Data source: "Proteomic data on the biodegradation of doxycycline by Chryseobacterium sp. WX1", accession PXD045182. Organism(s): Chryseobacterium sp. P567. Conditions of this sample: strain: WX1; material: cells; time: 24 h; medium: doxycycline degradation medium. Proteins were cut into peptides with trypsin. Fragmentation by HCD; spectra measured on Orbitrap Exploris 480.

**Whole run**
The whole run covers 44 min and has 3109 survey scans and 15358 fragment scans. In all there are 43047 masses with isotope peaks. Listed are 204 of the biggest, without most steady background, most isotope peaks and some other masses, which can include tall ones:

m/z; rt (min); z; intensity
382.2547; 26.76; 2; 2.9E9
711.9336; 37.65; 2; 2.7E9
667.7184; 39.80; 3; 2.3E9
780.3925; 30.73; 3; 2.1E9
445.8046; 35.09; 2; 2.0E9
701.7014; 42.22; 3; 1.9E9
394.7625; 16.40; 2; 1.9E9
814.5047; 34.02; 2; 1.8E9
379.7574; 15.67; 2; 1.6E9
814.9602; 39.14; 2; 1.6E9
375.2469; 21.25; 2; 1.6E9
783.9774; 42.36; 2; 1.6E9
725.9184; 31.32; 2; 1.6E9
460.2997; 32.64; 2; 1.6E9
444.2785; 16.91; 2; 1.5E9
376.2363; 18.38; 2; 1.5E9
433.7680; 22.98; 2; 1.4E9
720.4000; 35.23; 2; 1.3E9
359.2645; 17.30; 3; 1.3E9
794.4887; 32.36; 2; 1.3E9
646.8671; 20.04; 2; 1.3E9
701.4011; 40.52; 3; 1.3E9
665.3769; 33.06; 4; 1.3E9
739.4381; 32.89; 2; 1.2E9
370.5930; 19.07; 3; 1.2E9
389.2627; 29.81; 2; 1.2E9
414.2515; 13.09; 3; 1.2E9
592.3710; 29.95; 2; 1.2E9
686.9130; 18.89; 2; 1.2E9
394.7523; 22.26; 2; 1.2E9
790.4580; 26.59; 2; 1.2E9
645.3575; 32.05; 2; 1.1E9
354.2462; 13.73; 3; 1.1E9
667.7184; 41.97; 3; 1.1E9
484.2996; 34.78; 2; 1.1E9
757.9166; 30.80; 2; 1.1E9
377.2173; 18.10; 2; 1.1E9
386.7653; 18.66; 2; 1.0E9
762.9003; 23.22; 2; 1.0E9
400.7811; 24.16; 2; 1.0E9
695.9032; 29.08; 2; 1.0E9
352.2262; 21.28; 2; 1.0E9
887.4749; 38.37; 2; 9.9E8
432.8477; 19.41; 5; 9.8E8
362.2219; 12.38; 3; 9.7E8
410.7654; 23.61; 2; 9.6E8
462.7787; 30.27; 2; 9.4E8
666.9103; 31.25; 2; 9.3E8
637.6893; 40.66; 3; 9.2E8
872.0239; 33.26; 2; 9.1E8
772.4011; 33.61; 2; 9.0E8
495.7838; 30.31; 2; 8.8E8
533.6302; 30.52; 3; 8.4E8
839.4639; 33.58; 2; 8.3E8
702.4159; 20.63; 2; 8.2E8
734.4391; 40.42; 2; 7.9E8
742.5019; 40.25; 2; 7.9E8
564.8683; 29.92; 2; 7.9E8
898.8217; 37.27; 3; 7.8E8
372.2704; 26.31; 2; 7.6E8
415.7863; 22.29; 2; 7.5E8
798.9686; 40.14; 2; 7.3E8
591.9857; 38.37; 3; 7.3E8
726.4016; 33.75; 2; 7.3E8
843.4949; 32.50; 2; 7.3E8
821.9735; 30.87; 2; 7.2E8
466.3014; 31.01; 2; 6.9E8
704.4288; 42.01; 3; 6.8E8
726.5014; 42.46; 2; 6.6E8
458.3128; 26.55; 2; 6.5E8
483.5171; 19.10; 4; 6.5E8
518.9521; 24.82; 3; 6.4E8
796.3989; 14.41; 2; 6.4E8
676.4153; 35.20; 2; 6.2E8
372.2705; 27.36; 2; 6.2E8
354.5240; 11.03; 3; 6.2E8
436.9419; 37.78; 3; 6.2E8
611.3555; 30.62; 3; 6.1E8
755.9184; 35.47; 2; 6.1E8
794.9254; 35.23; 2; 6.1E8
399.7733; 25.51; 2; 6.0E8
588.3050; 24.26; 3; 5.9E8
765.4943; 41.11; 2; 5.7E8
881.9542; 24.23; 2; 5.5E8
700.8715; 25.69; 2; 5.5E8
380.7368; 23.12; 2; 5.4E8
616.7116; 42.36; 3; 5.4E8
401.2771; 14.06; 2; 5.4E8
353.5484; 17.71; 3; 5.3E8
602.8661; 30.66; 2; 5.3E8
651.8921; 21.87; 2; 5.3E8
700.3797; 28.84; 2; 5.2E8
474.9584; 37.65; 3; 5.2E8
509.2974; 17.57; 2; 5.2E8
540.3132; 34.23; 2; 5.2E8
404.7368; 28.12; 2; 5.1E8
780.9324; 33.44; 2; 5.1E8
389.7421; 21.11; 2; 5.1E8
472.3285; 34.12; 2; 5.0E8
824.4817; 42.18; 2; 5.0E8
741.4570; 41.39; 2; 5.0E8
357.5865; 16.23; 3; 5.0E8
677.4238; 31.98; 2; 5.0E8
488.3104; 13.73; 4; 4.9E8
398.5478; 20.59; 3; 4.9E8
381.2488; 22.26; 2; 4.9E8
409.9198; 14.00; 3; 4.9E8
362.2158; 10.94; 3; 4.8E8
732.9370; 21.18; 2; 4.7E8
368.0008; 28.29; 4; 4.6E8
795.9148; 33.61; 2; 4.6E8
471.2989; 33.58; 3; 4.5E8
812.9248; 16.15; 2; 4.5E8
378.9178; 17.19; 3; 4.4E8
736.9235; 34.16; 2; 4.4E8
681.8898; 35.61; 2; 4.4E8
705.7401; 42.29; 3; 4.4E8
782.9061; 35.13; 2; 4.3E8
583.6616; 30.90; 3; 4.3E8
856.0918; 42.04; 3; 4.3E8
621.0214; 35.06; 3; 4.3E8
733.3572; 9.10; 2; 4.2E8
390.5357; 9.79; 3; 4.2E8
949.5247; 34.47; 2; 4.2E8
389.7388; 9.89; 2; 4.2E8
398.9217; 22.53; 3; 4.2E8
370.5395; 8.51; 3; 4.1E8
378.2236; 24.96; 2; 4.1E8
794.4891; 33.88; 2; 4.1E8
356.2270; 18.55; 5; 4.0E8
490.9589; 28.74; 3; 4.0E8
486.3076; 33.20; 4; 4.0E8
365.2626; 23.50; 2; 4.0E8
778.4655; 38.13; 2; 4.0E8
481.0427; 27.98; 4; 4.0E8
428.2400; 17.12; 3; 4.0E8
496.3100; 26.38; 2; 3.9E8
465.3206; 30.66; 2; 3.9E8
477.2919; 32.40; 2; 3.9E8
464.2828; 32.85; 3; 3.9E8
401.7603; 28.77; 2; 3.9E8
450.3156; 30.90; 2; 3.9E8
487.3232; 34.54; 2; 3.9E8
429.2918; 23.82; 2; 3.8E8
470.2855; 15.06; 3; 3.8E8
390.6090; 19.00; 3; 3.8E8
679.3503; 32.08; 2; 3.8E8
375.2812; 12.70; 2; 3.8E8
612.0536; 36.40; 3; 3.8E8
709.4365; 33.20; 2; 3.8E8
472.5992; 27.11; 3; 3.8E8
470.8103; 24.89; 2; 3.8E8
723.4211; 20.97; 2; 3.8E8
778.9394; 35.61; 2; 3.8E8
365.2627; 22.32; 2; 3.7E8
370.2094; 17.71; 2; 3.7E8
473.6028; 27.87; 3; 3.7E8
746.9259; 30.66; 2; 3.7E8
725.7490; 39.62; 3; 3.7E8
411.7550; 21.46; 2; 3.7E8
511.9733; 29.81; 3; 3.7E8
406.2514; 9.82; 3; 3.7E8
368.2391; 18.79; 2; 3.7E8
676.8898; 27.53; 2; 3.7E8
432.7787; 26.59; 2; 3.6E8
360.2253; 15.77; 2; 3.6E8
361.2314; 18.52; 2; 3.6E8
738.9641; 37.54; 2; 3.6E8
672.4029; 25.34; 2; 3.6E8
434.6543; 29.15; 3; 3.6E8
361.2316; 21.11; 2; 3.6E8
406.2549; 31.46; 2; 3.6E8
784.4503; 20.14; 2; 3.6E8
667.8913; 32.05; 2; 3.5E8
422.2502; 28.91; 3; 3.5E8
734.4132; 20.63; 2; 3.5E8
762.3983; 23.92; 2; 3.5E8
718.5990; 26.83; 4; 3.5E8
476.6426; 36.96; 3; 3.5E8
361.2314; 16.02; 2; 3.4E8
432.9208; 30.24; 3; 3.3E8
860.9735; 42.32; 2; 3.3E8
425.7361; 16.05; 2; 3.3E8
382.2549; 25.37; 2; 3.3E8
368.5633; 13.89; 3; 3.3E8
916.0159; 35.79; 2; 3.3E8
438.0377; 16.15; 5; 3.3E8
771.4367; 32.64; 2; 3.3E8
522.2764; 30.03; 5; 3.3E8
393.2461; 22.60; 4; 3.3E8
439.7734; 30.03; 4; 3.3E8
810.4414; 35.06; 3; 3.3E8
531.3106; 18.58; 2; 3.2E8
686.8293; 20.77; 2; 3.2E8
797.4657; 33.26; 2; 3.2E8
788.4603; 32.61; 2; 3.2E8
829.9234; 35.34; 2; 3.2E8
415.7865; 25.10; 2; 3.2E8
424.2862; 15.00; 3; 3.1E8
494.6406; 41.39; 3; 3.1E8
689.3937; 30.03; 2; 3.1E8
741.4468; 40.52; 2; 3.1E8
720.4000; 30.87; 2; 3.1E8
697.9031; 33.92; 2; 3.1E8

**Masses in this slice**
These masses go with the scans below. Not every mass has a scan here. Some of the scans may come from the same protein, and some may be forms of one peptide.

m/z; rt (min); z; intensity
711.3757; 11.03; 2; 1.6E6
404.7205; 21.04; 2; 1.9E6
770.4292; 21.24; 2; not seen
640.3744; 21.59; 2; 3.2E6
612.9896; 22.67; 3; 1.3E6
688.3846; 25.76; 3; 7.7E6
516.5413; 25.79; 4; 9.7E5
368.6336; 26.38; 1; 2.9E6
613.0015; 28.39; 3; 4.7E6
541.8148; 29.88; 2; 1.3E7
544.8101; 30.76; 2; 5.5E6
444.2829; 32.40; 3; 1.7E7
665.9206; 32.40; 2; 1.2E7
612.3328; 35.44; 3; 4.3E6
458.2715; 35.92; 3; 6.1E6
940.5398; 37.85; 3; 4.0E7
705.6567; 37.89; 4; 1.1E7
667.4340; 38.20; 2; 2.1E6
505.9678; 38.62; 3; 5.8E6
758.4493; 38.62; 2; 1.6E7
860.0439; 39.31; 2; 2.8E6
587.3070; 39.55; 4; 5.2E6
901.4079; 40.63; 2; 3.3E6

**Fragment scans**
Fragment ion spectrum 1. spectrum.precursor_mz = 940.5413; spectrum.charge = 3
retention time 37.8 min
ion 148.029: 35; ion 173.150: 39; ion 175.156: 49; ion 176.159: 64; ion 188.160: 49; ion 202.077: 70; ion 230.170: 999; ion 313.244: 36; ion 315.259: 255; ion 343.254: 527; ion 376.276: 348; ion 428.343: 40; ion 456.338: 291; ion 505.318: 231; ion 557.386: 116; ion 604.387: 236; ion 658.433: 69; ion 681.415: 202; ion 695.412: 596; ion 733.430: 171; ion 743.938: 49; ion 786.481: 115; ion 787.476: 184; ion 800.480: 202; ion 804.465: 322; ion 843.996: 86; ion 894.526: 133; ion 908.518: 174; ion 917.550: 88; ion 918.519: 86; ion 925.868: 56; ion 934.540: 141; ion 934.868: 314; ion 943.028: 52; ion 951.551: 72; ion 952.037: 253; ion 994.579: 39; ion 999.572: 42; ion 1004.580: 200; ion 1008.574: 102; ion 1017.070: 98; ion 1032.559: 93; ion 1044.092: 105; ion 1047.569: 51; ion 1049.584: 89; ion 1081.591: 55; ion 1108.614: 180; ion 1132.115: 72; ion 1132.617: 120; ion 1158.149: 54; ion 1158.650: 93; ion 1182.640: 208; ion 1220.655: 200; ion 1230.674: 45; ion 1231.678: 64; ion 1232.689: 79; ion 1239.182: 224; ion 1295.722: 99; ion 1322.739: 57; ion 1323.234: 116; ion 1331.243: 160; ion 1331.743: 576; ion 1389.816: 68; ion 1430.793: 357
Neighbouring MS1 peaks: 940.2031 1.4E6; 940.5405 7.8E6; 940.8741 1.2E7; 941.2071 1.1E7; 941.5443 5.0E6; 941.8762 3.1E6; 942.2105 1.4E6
Fragment matches:
230.170	cleaved tag
315.259	a1
343.254	b1
376.276	y1
428.343	a2
456.338	b2
505.318	y2
557.386	b3
604.387	y3
658.433	b4
695.412	b8^2
733.430	y4
743.938	b9^2
787.476	b5
800.480	b10^2
804.465	y5
843.996	b11^2
894.526	y12^2
908.518	b12^2
917.550	y6
918.519	b6
934.540	precursor-H2O^3
934.868	precursor-NH3^3
943.028	b13-H2O^2
951.551	y13^2
952.037	b13^2
999.572	b14-H2O^2
1004.580	y7
1008.574	b14^2
1017.070	y14^2
1032.559	b7
1044.092	b15^2
1081.591	y15^2
1108.614	b16^2
1132.115	y16^2
1132.617	y16^2+i
1158.149	b17^2
1158.650	b17^2+i
1182.640	y17^2
1220.655	y9
1230.674	y18-NH3^2
1239.182	y18^2
1389.816	b8
1430.793	y11
Proposed sequence: (+229.16)-IITTEMNK(+229.16)PISESIAEVEK(+229.16), probability 99%
Protein: Aldehyde dehydrogenase family protein (EG352_12460, A0AAD0YX26, Chryseobacterium indologenes)

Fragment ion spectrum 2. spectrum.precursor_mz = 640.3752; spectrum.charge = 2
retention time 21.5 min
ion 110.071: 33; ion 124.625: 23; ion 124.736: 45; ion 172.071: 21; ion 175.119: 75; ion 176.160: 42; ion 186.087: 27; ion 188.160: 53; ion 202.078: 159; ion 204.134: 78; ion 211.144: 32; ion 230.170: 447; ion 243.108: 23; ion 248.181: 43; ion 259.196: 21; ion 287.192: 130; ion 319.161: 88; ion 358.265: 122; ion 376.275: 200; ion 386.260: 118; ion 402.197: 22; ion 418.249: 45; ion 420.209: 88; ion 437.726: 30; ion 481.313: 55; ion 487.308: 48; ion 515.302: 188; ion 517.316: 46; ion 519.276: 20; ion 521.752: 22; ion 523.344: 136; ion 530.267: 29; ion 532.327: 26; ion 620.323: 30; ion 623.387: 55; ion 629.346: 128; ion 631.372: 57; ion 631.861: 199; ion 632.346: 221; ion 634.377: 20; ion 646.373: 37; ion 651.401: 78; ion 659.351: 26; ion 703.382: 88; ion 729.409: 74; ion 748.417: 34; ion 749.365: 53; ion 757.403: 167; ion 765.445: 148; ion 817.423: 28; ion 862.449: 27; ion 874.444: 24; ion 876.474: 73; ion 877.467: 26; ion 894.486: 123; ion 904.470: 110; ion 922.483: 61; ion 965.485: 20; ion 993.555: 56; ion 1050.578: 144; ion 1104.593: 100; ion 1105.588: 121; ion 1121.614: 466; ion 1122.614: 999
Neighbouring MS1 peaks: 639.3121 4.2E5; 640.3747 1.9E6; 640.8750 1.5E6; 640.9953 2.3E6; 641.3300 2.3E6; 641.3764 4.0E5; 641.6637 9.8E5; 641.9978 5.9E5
Fragment matches:
230.170	cleaved tag
259.196	a1
287.192	b1
358.265	a2
376.275	y1
386.260	b2
487.308	a3
515.302	b3
523.344	y2
629.346	b4
631.372	precursor-H2O^2
631.861	precursor-NH3^2
634.377	y3-NH3
651.401	y3
729.409	a5
748.417	y4-NH3
757.403	b5
765.445	y4
876.474	y5-H2O
877.467	y5-NH3
894.486	y5
904.470	b6
993.555	y6
Proposed sequence: (+229.16)-GVENQFK(+229.16), probability 99%
Protein: DNA topoisomerase (EU348_06700, A0A411DKJ2, Chryseobacterium indologenes)

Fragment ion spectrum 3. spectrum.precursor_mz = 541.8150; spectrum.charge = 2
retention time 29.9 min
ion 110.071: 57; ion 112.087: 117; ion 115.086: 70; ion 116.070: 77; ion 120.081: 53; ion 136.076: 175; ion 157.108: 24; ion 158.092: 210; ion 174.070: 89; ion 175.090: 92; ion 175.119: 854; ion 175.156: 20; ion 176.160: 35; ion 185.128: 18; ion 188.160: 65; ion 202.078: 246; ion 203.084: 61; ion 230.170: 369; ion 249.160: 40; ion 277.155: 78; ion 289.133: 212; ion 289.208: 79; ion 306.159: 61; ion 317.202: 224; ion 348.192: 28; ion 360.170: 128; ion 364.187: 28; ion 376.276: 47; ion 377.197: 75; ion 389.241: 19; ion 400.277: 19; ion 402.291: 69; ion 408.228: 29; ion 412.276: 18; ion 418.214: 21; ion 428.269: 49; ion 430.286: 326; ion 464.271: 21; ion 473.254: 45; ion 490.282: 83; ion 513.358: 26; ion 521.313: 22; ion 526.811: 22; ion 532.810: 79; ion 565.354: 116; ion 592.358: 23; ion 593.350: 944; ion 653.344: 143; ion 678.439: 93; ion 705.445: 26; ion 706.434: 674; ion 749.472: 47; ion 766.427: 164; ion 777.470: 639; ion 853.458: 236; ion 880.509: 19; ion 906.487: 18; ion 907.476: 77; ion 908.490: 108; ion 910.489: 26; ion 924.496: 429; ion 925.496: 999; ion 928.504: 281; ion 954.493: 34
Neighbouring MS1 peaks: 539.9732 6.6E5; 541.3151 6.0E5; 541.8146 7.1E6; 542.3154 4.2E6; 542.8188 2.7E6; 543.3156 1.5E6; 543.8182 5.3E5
Fragment matches:
112.087	imm R-NH3
136.076	imm Y
157.108	y1-H2O
158.092	y1-NH3
175.090	int(AM-CO)
175.119	y1
185.128	int(IA)
203.084	int(AM)
230.170	cleaved tag
249.160	int(LY-CO)
277.155	int(LY)
289.133	y2-NH3
289.208	a1
306.159	y2
317.202	b1
348.192	int(YIA)
360.170	y3-NH3
377.197	y3
402.291	a2
412.276	b2-H2O
430.286	b2
473.254	y4-NH3
490.282	y4
532.810	precursor-H2O^2
565.354	a3
593.350	b3
653.344	y5
678.439	a4
706.434	b4
749.472	a5
766.427	y6
777.470	b5
Proposed sequence: (+229.16)-SLYIAMR, probability 99%
Protein: UDP-N-acetylmuramoyl-L-alanyl-D-glutamate--2,6-diaminopimelate ligase (murE, A0A411DSB2, Chryseobacterium indologenes)

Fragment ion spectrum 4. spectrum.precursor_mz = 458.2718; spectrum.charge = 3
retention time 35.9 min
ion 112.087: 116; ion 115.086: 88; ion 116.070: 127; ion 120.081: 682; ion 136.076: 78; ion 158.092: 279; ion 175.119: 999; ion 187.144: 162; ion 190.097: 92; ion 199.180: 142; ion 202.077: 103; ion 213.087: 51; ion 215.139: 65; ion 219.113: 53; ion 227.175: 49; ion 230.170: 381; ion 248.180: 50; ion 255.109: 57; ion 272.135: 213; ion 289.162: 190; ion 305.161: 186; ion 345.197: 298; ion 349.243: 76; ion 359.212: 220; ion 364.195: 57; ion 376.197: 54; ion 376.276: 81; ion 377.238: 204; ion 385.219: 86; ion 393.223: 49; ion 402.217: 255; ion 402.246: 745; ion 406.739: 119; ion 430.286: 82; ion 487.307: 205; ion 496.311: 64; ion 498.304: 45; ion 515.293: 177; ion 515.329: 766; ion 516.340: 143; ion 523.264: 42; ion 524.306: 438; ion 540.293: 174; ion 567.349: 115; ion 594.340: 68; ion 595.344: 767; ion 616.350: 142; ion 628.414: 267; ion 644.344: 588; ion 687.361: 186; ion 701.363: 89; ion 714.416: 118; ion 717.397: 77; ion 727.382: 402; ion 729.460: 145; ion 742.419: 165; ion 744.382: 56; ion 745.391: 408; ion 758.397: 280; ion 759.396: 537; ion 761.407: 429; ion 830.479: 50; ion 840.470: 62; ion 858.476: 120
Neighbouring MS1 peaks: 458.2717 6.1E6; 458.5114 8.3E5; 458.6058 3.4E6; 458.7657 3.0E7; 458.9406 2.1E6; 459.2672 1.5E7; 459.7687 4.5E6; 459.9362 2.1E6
Fragment matches:
112.087	imm R-NH3
158.092	y1-NH3
175.119	y1
187.144	int(TL-CO)
199.180	int(LI-CO)
215.139	int(TL)
227.175	int(LI)
230.170	cleaved tag
272.135	y2-NH3
289.162	y2
345.197	b1
385.219	y3-NH3
402.217	b2
402.246	y3
487.307	a3
498.304	y4-NH3
515.329	y4
616.350	a4
628.414	y5
644.344	b4
717.397	a5
727.382	b5-H2O
729.460	y6
745.391	b5
830.479	a6
840.470	b6-H2O
858.476	b6
Proposed sequence: (+229.16)-N(+0.98)GLETLIINR, probability 99%
Protein: SusC/RagA family TonB-linked outer membrane protein (EU348_03050, A0A411DIJ2, Chryseobacterium indologenes)

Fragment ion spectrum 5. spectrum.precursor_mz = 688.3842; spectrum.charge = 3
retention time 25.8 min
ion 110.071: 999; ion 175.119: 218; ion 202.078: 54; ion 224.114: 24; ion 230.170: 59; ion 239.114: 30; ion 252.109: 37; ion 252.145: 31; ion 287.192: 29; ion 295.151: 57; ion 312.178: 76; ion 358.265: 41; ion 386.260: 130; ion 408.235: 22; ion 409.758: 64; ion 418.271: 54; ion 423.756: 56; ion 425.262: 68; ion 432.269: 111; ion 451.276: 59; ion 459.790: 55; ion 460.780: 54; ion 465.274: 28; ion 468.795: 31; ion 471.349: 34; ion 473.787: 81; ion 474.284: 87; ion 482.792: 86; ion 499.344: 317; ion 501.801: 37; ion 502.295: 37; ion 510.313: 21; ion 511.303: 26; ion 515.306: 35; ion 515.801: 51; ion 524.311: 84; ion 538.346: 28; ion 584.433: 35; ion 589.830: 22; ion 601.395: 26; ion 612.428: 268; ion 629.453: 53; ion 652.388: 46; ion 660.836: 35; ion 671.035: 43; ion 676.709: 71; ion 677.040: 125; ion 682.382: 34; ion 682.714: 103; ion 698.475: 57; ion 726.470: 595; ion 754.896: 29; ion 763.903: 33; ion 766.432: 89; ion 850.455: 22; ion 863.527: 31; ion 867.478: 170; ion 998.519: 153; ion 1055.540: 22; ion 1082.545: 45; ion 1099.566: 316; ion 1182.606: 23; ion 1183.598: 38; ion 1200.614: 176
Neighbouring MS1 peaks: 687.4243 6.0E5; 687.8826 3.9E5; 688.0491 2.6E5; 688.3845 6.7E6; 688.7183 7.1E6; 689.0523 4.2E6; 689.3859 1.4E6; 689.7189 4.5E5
Fragment matches:
110.071	imm H
175.119	y1
224.114	int(NH-CO)
230.170	cleaved tag
239.114	int(HT)
252.109	int(NH)
287.192	b1
295.151	y2-NH3
312.178	y2
358.265	a2
386.260	b2
408.235	y3-NH3
423.756	b6-NH3^2
425.262	y3
432.269	b6^2
471.349	a3
473.787	b7-H2O^2
474.284	b7-NH3^2
482.792	b7^2
499.344	b3
524.311	b8-H2O^2
538.346	y4
584.433	a4
589.830	b9-H2O^2
612.428	b4
652.388	y5
682.382	precursor-H2O^3
682.714	precursor-NH3^3
698.475	a5
726.470	b5
754.896	b12-NH3^2
766.432	y6
850.455	y7-NH3
863.527	b6
867.478	y7
998.519	y8
1082.545	y9-NH3
1099.566	y9
1182.606	y10-H2O
1183.598	y10-NH3
1200.614	y10
Proposed sequence: (+229.16)-GVLINHTTMTNNIIHR, probability 99%
Protein: Hotdog fold thioesterase (EU348_03820, A0A411DJ00, Chryseobacterium indologenes)

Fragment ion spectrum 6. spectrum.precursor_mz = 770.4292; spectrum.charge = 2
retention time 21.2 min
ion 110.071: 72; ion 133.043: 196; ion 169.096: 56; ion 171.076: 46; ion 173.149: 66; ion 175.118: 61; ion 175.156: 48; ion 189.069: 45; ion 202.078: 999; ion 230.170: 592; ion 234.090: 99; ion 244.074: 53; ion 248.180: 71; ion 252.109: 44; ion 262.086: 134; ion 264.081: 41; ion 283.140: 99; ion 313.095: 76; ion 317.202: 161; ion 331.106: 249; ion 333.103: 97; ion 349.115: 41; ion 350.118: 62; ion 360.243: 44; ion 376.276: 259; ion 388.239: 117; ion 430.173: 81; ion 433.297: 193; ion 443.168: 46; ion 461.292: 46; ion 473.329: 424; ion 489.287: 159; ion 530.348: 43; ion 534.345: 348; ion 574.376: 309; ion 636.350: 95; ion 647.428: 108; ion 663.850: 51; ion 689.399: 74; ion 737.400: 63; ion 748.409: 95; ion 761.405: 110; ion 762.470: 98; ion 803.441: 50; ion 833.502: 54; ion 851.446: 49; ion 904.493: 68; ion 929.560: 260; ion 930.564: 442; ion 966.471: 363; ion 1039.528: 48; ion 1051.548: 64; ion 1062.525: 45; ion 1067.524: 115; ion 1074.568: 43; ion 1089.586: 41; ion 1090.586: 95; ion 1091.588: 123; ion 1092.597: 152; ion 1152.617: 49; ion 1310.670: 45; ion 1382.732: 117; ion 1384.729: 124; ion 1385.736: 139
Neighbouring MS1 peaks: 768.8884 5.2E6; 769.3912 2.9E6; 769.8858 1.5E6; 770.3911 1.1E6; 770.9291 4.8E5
Fragment matches:
230.170	cleaved tag
317.202	b1
360.243	a2
376.276	y1
388.239	b2
461.292	a3
473.329	y2
489.287	b3
574.376	y3
636.350	b4
689.399	y4
737.400	b5
803.441	y5
851.446	b6
904.493	y6
966.471	b7
1039.528	a8
1067.524	b8
1152.617	y8
Proposed sequence: (+229.16)-SATFTNDTPK(+229.16), probability 90%
Protein: SusC/RagA family TonB-linked outer membrane protein (EU348_03050, A0A411DIJ2, Chryseobacterium indologenes)

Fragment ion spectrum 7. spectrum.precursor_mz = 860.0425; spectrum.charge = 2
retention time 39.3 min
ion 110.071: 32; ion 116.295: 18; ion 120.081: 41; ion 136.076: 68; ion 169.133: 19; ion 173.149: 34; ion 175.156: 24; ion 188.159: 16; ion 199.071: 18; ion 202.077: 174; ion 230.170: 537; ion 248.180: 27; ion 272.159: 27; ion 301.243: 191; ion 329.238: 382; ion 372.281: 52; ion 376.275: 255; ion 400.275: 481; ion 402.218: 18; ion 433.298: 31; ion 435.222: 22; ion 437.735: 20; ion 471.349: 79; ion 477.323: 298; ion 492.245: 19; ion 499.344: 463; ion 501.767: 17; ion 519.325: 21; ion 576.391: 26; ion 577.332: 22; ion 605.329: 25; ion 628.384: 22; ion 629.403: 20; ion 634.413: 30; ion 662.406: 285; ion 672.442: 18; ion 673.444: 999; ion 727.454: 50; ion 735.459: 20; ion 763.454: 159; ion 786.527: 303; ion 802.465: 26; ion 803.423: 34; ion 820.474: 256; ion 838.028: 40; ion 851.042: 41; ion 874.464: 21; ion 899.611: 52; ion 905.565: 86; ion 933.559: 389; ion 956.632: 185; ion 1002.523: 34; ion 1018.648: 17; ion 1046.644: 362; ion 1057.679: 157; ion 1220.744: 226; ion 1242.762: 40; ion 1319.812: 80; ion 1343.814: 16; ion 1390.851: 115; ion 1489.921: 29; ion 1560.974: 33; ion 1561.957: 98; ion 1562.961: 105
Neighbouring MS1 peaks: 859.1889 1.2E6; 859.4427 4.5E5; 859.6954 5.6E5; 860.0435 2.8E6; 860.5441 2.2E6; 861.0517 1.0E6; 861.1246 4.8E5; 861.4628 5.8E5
Fragment matches:
136.076	imm Y
230.170	cleaved tag
272.159	int(TGI)
301.243	a1
329.238	b1
372.281	a2
376.275	y1
400.275	b2
435.222	int(AVYT)
471.349	a3
477.323	y2
499.344	b3
576.391	y3
634.413	a4
662.406	b4
673.444	y4
735.459	a5
763.454	b5
786.527	y5
802.465	b6-H2O
820.474	b6
851.042	precursor-H2O^2
899.611	y6
905.565	a7
933.559	b7
956.632	y7
1018.648	a8
1046.644	b8
1057.679	y8
1220.744	y9
1242.762	b10
1319.812	y10
1343.814	b11
1390.851	y11
Proposed sequence: (+229.16)-VAVYTGILPVTK(+229.16), probability 99%
Protein: M48 family peptidase (EU348_13420, A0A411DP76, Chryseobacterium indologenes)

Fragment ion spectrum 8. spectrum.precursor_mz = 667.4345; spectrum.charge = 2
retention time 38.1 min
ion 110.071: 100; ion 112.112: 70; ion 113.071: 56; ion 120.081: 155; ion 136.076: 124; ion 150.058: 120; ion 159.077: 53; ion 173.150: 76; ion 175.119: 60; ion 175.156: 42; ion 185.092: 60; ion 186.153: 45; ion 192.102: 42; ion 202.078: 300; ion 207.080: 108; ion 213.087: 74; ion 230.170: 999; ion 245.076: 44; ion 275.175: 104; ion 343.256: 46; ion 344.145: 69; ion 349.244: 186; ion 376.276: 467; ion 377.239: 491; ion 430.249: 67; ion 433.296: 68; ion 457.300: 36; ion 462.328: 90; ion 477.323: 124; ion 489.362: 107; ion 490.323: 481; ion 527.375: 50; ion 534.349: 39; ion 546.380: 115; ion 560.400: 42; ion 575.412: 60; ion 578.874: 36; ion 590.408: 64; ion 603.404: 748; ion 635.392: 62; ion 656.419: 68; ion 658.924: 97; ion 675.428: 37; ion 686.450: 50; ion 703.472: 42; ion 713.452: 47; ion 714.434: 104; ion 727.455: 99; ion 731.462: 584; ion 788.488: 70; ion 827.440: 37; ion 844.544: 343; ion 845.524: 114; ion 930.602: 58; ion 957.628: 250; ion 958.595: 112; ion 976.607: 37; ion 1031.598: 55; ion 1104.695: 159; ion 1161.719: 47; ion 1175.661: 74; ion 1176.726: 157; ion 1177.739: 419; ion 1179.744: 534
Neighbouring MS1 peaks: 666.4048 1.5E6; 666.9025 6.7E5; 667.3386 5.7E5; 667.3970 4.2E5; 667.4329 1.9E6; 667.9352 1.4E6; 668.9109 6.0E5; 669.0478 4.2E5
Fragment matches:
120.081	imm F
230.170	cleaved tag
349.244	a1
376.276	y1
377.239	b1
462.328	a2
489.362	y2
490.323	b2
546.380	y3
575.412	a3
603.404	b3
658.924	precursor-NH3^2
703.472	a4
713.452	b4-H2O
714.434	b4-NH3
731.462	b4
788.488	b5
844.544	y6
930.602	a7
957.628	y7
958.595	b7
Proposed sequence: (+229.16)-FLLQGGLK(+229.16), probability 99%
Protein: SusC/RagA family TonB-linked outer membrane protein (EU348_03050, A0A411DIJ2, Chryseobacterium indologenes)

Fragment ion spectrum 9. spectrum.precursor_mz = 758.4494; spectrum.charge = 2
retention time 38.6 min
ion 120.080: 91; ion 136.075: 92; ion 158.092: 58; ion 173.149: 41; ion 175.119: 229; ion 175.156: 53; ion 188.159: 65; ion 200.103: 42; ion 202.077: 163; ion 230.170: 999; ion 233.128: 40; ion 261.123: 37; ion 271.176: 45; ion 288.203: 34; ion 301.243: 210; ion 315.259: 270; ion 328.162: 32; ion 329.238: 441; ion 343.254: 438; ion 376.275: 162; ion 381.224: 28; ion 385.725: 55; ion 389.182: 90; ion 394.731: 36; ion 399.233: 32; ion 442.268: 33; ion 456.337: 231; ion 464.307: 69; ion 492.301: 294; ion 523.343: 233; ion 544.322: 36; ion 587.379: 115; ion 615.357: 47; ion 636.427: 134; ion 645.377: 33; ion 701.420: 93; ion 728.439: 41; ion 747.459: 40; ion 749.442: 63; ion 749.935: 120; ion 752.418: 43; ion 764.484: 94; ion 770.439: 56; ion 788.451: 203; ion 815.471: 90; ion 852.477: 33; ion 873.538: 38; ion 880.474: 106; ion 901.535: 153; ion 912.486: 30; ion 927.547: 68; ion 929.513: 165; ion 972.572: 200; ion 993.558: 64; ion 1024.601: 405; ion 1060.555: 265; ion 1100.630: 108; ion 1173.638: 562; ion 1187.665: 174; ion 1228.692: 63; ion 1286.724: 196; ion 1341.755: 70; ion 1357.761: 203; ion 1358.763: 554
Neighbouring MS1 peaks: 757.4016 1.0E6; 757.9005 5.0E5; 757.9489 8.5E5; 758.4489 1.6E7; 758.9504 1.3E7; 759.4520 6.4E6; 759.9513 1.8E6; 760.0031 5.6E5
Fragment matches:
158.092	y1-NH3
175.119	y1
200.103	int(AQ)
230.170	cleaved tag
271.176	y2-NH3
288.203	y2
315.259	a1
328.162	int(AQQ)
343.254	b1
399.233	y3-NH3
456.337	b2
544.322	y4
587.379	b3
615.357	y5
701.420	b4
728.439	y6
749.442	precursor-H2O^2
749.935	precursor-NH3^2
770.439	b5-H2O
788.451	b5
815.471	y7
873.538	a6
901.535	b6
912.486	y8-NH3
929.513	y8
972.572	b7
1060.555	y9
1100.630	b8
1173.638	y10
1228.692	b9
Proposed sequence: (+229.16)-ILMNSLAQQLR, probability 99%
Protein: Efflux RND transporter periplasmic adaptor subunit (EG352_07700, A0AAD0YUR8, Chryseobacterium indologenes)

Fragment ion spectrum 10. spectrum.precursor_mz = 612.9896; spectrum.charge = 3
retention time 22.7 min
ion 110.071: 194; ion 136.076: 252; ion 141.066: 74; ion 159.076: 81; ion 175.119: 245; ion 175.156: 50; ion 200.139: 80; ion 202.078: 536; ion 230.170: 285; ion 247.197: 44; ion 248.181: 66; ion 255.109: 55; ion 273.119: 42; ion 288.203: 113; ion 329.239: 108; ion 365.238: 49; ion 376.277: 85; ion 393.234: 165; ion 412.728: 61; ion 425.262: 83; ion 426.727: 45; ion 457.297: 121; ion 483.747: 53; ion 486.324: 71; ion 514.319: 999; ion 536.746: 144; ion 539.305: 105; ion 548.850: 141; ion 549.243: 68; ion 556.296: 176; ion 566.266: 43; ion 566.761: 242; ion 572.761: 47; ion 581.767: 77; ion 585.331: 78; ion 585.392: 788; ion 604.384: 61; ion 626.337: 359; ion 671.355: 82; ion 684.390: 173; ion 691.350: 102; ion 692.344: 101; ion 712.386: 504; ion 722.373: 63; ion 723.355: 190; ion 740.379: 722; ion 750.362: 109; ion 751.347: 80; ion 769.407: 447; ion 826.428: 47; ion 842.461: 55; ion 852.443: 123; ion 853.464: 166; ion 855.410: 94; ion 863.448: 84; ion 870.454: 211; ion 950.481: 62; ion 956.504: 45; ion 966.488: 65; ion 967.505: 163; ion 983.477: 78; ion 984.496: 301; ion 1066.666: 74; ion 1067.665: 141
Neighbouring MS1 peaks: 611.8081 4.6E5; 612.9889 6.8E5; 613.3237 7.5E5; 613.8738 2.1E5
Fragment matches:
110.071	imm H
136.076	imm Y
141.066	int(GT-H2O)
159.076	int(GT)
175.119	y1
230.170	cleaved tag
255.109	int(GTN-H2O)
273.119	int(GTN)
288.203	y2
365.238	a1
393.234	b1
425.262	y3
539.305	y4
556.296	b2
626.337	y5
684.390	a4
712.386	b4
722.373	y6-H2O
723.355	y6-NH3
740.379	y6
769.407	b5
842.461	a6
852.443	b6-H2O
853.464	y7
870.454	b6
950.481	y8-NH3
956.504	a7
966.488	b7-H2O
967.505	y8
984.496	b7
Proposed sequence: (+229.16)-YYGVGTNINSNHLR, probability 99%
Protein: Hotdog fold thioesterase (EU348_03820, A0A411DJ00, Chryseobacterium indologenes)

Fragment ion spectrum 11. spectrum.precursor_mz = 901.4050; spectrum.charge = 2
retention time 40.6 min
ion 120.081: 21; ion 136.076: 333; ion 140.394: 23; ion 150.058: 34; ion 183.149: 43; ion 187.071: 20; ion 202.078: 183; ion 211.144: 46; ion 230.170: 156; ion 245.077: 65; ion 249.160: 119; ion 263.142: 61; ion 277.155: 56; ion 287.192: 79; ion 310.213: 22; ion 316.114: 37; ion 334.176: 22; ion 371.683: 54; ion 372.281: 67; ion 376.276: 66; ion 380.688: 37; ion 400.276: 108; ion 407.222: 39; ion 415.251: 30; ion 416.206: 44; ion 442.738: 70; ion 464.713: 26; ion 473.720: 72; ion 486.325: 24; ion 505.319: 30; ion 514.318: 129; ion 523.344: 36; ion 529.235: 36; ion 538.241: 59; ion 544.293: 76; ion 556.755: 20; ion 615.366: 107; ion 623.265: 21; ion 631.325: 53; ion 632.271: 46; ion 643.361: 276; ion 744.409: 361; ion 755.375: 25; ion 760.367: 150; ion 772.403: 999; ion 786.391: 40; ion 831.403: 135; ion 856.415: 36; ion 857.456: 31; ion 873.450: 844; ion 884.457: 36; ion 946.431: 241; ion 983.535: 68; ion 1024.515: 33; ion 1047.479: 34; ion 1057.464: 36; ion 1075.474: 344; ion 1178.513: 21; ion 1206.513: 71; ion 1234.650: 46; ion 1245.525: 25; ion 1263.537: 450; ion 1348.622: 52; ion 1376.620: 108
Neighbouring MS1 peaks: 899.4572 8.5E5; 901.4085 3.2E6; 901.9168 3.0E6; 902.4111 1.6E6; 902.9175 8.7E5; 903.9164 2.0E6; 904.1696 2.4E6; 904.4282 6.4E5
Fragment matches:
136.076	imm Y
150.058	y1
230.170	cleaved tag
263.142	y2
287.192	b1
316.114	int(EAD)
334.176	int(GLY)
415.251	b2
544.293	b3
631.325	b4
760.367	b5
831.403	b6
946.431	b7
1047.479	a8
1057.464	b8-H2O
1075.474	b8
1178.513	a9
1206.513	b9
1245.525	b10-H2O
1263.537	b10
1348.622	a11
1376.620	b11
Proposed sequence: (+229.16)-GQESEADEMGLYLM, probability 90%
Protein: M48 family peptidase (EU348_13420, A0A411DP76, Chryseobacterium indologenes)

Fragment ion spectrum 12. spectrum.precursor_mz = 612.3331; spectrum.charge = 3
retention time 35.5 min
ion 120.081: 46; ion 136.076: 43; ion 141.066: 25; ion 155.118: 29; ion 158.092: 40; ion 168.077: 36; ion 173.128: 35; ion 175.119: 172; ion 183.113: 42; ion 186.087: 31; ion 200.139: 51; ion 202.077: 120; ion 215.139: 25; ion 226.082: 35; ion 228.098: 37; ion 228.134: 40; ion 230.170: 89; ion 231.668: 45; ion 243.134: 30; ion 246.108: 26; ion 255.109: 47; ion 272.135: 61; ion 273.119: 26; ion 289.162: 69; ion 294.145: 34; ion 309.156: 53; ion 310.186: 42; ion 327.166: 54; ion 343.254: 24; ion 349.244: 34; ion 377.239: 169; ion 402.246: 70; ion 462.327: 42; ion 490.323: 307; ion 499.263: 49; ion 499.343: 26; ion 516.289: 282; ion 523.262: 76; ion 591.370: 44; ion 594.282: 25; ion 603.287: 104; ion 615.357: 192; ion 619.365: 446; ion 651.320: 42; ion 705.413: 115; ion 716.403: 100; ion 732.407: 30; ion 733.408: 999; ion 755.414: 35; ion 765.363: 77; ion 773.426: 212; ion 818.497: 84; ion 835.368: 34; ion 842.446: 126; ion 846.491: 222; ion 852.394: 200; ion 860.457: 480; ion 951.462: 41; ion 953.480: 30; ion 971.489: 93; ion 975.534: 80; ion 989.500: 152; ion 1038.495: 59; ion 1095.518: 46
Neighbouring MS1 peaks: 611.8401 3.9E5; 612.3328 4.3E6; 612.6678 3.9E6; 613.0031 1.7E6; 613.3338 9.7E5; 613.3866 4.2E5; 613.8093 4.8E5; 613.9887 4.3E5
Fragment matches:
120.081	imm F
158.092	y1-NH3
175.119	y1
200.139	int(NL-CO)
215.139	int(IE-CO)
228.098	int(SGT-H2O)
228.134	int(NL)
230.170	cleaved tag
243.134	int(IE)
246.108	int(SGT)
272.135	y2-NH3
289.162	y2
349.244	a1
377.239	b1
402.246	y3
462.327	a2
490.323	b2
499.263	y4-NH3
516.289	y4
591.370	a3
615.357	y5
619.365	b3
705.413	a4
716.403	y6
733.408	b4
755.414	y7-H2O
773.426	y7
818.497	a5
842.446	y8-H2O
846.491	b5
860.457	y8
971.489	y9-H2O
975.534	b6
989.500	y9
Proposed sequence: (+229.16)-FIENLESGTVNINR, probability 99%
Protein: Aldehyde dehydrogenase family protein (EG352_12460, A0AAD0YX26, Chryseobacterium indologenes)

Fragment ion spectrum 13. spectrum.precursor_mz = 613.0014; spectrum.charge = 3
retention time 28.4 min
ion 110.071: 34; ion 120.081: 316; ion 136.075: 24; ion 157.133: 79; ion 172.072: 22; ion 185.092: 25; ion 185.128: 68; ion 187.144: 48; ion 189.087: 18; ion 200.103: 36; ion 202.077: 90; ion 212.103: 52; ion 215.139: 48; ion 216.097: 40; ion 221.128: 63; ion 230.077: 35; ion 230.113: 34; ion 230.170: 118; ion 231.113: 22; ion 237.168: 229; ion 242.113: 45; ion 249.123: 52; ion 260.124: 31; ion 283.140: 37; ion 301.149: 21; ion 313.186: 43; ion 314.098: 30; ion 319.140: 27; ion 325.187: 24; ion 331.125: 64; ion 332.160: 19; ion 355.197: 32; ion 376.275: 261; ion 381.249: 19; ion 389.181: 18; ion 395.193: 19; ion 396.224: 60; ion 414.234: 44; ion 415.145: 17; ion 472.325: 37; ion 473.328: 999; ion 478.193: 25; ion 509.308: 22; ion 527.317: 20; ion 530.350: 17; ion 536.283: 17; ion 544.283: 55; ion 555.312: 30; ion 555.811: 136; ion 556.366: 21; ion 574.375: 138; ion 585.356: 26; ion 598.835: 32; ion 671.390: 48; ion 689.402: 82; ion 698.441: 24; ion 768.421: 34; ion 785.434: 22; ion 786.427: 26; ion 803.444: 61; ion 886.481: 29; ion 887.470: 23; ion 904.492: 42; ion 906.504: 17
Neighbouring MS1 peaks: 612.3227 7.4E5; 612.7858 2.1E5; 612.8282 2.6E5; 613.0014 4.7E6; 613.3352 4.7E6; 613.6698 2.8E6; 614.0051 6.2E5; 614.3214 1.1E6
Against scan 6, the neutral mass is about 297.14 Da heavier. The peaks in common include that scan's y1, y2, y3, y4, y5 and y6. Shifted by that mass: scan 6's b3 to 786.427 (b8 here).
Fragment matches:
120.081	imm F
157.133	a2
185.128	b2
187.144	int(TL-CO)
200.103	int(AQ)
212.103	int(QT-H2O)
215.139	int(TL)
216.097	int(TN)
221.128	int(TF-CO)
230.077	int(ND)
230.113	int(QT)
230.170	cleaved tag
231.113	int(TF-H2O)
237.168	y2^2
242.113	int(SAT-H2O)
249.123	int(TF)
260.124	int(SAT)
283.140	int(AQT-H2O)
301.149	int(AQT)
313.186	b3
331.125	int(TND)
376.275	y1
396.224	b4-H2O
414.234	b4
473.328	y2
478.193	int(FTND)
509.308	b5-H2O
527.317	b5
556.366	y3-H2O
574.375	y3
671.390	y4-H2O
689.402	y4
768.421	b8-H2O
785.434	y5-H2O
786.427	b8
803.444	y5
886.481	y6-H2O
887.470	y6-NH3
904.492	y6
Proposed sequence: LAQTLSATFTNDTPK(+229.16), probability 99%
Protein: SusC/RagA family TonB-linked outer membrane protein (EU348_03050, A0A411DIJ2, Chryseobacterium indologenes)

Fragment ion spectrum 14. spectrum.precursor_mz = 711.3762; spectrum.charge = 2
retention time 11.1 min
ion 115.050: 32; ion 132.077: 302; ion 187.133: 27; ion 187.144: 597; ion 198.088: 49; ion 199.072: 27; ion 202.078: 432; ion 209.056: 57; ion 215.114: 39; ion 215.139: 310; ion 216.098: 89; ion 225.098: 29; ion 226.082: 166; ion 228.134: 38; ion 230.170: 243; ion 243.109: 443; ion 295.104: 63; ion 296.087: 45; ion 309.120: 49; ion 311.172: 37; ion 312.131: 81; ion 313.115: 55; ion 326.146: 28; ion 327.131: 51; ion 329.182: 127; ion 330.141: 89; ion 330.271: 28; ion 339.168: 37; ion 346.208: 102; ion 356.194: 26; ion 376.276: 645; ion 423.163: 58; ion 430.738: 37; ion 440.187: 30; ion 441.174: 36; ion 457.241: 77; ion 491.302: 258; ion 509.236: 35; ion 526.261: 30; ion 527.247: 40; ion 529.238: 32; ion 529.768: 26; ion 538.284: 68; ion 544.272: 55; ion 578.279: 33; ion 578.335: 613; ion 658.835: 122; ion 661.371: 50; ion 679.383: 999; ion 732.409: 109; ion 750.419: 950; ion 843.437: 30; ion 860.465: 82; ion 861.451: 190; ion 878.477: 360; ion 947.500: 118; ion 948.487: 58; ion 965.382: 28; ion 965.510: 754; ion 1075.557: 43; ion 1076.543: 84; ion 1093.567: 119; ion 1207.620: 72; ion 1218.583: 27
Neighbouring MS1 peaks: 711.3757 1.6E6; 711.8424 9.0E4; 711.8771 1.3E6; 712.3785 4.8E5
Fragment matches:
187.144	a2
198.088	int(QS-H2O)
215.114	int(NQ-CO)
215.139	b2
216.098	int(QS)
228.134	int(LN)
230.170	cleaved tag
243.109	int(NQ)
311.172	b3-H2O
312.131	int(NQS-H2O)
329.182	b3
330.141	int(NQS)
356.194	int(LNQ)
376.276	y1
430.738	y6-H2O^2
457.241	b4
491.302	y2
526.261	b5-H2O
527.247	b5-NH3
538.284	y8-H2O^2
544.272	b5
578.335	y3
661.371	y4-H2O
679.383	y4
732.409	y5-H2O
750.419	y5
860.465	y6-H2O
861.451	y6-NH3
878.477	y6
947.500	y7-H2O
948.487	y7-NH3
965.510	y7
1075.557	y8-H2O
1076.543	y8-NH3
1093.567	y8
1207.620	y9
Proposed sequence: TLNQSQATSDK(+229.16), probability 99%
Protein: Efflux RND transporter periplasmic adaptor subunit (EG352_07700, A0AAD0YUR8, Chryseobacterium indologenes)

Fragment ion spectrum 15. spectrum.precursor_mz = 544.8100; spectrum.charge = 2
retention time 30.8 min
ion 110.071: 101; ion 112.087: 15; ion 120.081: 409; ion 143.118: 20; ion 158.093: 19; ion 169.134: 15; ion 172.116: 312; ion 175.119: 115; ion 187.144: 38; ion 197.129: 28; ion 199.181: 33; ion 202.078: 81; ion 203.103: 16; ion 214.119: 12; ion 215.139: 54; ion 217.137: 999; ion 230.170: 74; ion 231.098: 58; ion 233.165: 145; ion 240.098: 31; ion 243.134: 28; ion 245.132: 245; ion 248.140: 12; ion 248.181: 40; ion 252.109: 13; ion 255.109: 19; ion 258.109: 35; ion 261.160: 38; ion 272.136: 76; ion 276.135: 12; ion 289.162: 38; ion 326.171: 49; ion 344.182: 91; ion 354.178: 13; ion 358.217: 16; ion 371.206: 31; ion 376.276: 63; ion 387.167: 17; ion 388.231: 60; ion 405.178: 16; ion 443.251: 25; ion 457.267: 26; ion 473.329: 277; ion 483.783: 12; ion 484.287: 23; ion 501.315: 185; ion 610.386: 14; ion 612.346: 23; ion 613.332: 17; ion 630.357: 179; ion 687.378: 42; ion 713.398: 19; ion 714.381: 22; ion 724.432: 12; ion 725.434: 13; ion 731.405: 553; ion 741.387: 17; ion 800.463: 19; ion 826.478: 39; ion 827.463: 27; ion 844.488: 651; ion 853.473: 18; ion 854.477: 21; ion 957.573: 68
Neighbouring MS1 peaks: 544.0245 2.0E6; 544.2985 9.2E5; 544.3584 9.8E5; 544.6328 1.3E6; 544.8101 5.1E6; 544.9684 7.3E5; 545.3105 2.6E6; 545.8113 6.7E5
Fragment matches:
112.087	imm R-NH3
158.093	y1-NH3
175.119	y1
187.144	int(IT-CO)
197.129	int(IT-H2O)
203.103	int(TE-CO)
214.119	int(VN)
215.139	int(IT)
217.137	a2
231.098	int(TE)
243.134	int(EL)
245.132	b2
272.136	y2-NH3
289.162	y2
326.171	int(ITE-H2O)
344.182	int(ITE)
358.217	b3
371.206	y3-NH3
388.231	y3
443.251	int(TELV)
457.267	int(IITE)
484.287	y4-NH3
501.315	y4
612.346	y5-H2O
613.332	y5-NH3
630.357	y5
713.398	y6-H2O
714.381	y6-NH3
731.405	y6
800.463	b7
826.478	y7-H2O
827.463	y7-NH3
844.488	y7
957.573	y8
Proposed sequence: MIITELVNR, probability 99%
Protein: UDP-N-acetylmuramoyl-L-alanyl-D-glutamate--2,6-diaminopimelate ligase (murE, A0A411DSB2, Chryseobacterium indologenes)

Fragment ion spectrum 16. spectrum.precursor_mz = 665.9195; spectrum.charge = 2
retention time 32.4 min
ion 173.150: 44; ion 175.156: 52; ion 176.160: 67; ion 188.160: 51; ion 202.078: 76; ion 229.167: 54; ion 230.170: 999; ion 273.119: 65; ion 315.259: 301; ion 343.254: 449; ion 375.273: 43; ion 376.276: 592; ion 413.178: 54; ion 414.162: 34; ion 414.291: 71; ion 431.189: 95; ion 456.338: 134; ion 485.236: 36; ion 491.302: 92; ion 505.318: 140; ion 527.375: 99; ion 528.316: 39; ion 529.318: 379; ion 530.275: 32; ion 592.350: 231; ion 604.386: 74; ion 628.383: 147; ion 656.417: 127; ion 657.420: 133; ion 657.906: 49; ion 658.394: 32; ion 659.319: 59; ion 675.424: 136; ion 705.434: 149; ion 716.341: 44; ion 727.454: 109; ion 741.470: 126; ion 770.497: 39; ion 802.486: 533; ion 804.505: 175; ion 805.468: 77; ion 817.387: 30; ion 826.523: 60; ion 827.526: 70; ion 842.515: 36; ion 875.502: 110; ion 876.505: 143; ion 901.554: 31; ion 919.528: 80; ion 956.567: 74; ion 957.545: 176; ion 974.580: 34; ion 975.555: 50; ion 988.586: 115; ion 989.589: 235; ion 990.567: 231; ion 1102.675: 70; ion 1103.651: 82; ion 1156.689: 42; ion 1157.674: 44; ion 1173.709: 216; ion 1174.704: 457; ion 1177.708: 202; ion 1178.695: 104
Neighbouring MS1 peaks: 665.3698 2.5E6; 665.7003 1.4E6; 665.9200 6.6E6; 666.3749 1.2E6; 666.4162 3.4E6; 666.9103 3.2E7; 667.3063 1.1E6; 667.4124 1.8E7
Fragment matches:
230.170	cleaved tag
315.259	a1
343.254	b1
376.276	y1
456.338	b2
505.318	y2
527.375	b3
604.386	y3
656.417	b4
658.394	y4-NH3
675.424	y4
727.454	b5
826.523	b6
875.502	y6
988.586	y7
Proposed sequence: (+229.16)-ILAEAVEK(+229.16), probability 95%
Protein: UDP-N-acetylmuramoyl-L-alanyl-D-glutamate--2,6-diaminopimelate ligase (murE, A0A411DSB2, Chryseobacterium indologenes)

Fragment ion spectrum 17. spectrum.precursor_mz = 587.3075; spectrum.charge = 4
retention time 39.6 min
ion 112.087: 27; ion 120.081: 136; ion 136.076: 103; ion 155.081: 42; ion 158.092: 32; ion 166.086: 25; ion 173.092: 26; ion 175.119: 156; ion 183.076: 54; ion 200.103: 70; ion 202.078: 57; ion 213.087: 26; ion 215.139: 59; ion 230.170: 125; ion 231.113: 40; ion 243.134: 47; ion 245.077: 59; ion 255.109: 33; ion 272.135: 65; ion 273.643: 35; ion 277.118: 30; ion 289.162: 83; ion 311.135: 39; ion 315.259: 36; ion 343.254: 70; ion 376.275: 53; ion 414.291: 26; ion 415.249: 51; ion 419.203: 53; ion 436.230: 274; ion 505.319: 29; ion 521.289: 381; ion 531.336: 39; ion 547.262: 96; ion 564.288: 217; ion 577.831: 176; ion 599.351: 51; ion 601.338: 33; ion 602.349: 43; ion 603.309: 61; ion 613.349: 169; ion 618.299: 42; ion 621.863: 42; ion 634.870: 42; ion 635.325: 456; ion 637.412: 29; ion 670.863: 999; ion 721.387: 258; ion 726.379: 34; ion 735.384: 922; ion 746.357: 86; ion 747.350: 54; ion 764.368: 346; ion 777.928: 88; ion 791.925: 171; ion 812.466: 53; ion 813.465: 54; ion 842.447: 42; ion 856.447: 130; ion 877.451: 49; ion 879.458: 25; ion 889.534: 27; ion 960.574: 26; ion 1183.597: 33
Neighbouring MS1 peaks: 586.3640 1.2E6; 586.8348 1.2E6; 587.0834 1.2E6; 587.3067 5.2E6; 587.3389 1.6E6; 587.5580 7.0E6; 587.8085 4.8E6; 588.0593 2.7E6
Fragment matches:
112.087	imm R-NH3
120.081	imm F
158.092	y1-NH3
175.119	y1
200.103	int(AQ)
213.087	int(PD)
215.139	int(EL-CO)
230.170	cleaved tag
243.134	int(EL)
245.077	int(DE)
272.135	y2-NH3
289.162	y2
315.259	a1
343.254	b1
414.291	b2
415.249	b6^2
419.203	y3-NH3
436.230	y3
521.289	b8^2
547.262	y4-NH3
564.288	y4
577.831	b9^2
602.349	b4
613.349	b10^2
618.299	y5-NH3
635.325	y5
670.863	b11^2
726.379	b12-H2O^2
735.384	b12^2
746.357	y6-H2O
764.368	y6
791.925	b13^2
812.466	b6-NH3
813.465	b6-NH3+i
856.447	b14^2
877.451	y7
Proposed sequence: (+229.16)-LAGMARPDLADELEAQFNR, probability 99%
Protein: Aldehyde dehydrogenase family protein (EG352_12460, A0AAD0YX26, Chryseobacterium indologenes)

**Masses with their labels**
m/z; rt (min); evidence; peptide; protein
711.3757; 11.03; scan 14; TLNQSQATSDK(+229.16); Efflux RND transporter periplasmic adaptor subunit (A0AAD0YUR8)
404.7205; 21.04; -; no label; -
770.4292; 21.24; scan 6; (+229.16)-SATFTNDTPK(+229.16); SusC/RagA family TonB-linked outer membrane protein (A0A411DIJ2)
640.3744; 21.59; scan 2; (+229.16)-GVENQFK(+229.16); DNA topoisomerase (A0A411DKJ2)
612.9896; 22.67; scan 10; (+229.16)-YYGVGTNINSNHLR; Hotdog fold thioesterase (A0A411DJ00)
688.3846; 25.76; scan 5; (+229.16)-GVLINHTTMTNNIIHR; Hotdog fold thioesterase (A0A411DJ00)
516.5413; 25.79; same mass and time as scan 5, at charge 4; (+229.16)-GVLINHTTMTNNIIHR; Hotdog fold thioesterase (A0A411DJ00)
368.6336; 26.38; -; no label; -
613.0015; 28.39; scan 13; LAQTLSATFTNDTPK(+229.16); SusC/RagA family TonB-linked outer membrane protein (A0A411DIJ2)
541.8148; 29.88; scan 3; (+229.16)-SLYIAMR; murE
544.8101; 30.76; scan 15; MIITELVNR; murE
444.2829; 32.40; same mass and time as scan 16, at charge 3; (+229.16)-ILAEAVEK(+229.16); murE
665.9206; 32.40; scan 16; (+229.16)-ILAEAVEK(+229.16); murE
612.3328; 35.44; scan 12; (+229.16)-FIENLESGTVNINR; Aldehyde dehydrogenase family protein (A0AAD0YX26)
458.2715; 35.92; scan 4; (+229.16)-N(+0.98)GLETLIINR; SusC/RagA family TonB-linked outer membrane protein (A0A411DIJ2)
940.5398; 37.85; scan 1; (+229.16)-IITTEMNK(+229.16)PISESIAEVEK(+229.16); Aldehyde dehydrogenase family protein (A0AAD0YX26)
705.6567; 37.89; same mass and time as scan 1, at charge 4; (+229.16)-IITTEMNK(+229.16)PISESIAEVEK(+229.16); Aldehyde dehydrogenase family protein (A0AAD0YX26)
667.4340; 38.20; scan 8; (+229.16)-FLLQGGLK(+229.16); SusC/RagA family TonB-linked outer membrane protein (A0A411DIJ2)
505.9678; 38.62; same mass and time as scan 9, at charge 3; (+229.16)-ILMNSLAQQLR; Efflux RND transporter periplasmic adaptor subunit (A0AAD0YUR8)
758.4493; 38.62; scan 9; (+229.16)-ILMNSLAQQLR; Efflux RND transporter periplasmic adaptor subunit (A0AAD0YUR8)
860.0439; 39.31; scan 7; (+229.16)-VAVYTGILPVTK(+229.16); M48 family peptidase (A0A411DP76)
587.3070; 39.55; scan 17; (+229.16)-LAGMARPDLADELEAQFNR; Aldehyde dehydrogenase family protein (A0AAD0YX26)
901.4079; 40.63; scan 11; (+229.16)-GQESEADEMGLYLM; M48 family peptidase (A0A411DP76)

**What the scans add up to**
- Scans 1, 12 and 17: 3 peptides of Aldehyde dehydrogenase family protein (EG352_12460, A0AAD0YX26, Chryseobacterium indologenes). These scans cover residues 48-66, 280-298 and 378-391 of its 430 residues.
- Scans 3, 15 and 16: 3 peptides of UDP-N-acetylmuramoyl-L-alanyl-D-glutamate--2,6-diaminopimelate ligase (murE, A0A411DSB2, Chryseobacterium indologenes). These scans cover residues 1-9, 37-43 and 163-170 of its 486 residues.
- Scans 4, 6, 8 and 13: 4 peptides of SusC/RagA family TonB-linked outer membrane protein (EU348_03050, A0A411DIJ2, Chryseobacterium indologenes). These scans cover residues 276-290, 353-360 and 454-463 of its 949 residues.
- Scans 5 and 10: 2 peptides of Hotdog fold thioesterase (EU348_03820, A0A411DJ00, Chryseobacterium indologenes). These scans cover residues 82-95 and 127-142 of its 142 residues.
- Scans 7 and 11: 2 peptides of M48 family peptidase (EU348_13420, A0A411DP76, Chryseobacterium indologenes). These scans cover residues 114-125 and 194-207 of its 268 residues.
- Scans 9 and 14: 2 peptides of Efflux RND transporter periplasmic adaptor subunit (EG352_07700, A0AAD0YUR8, Chryseobacterium indologenes). These scans cover residues 142-152 and 166-176 of its 381 residues.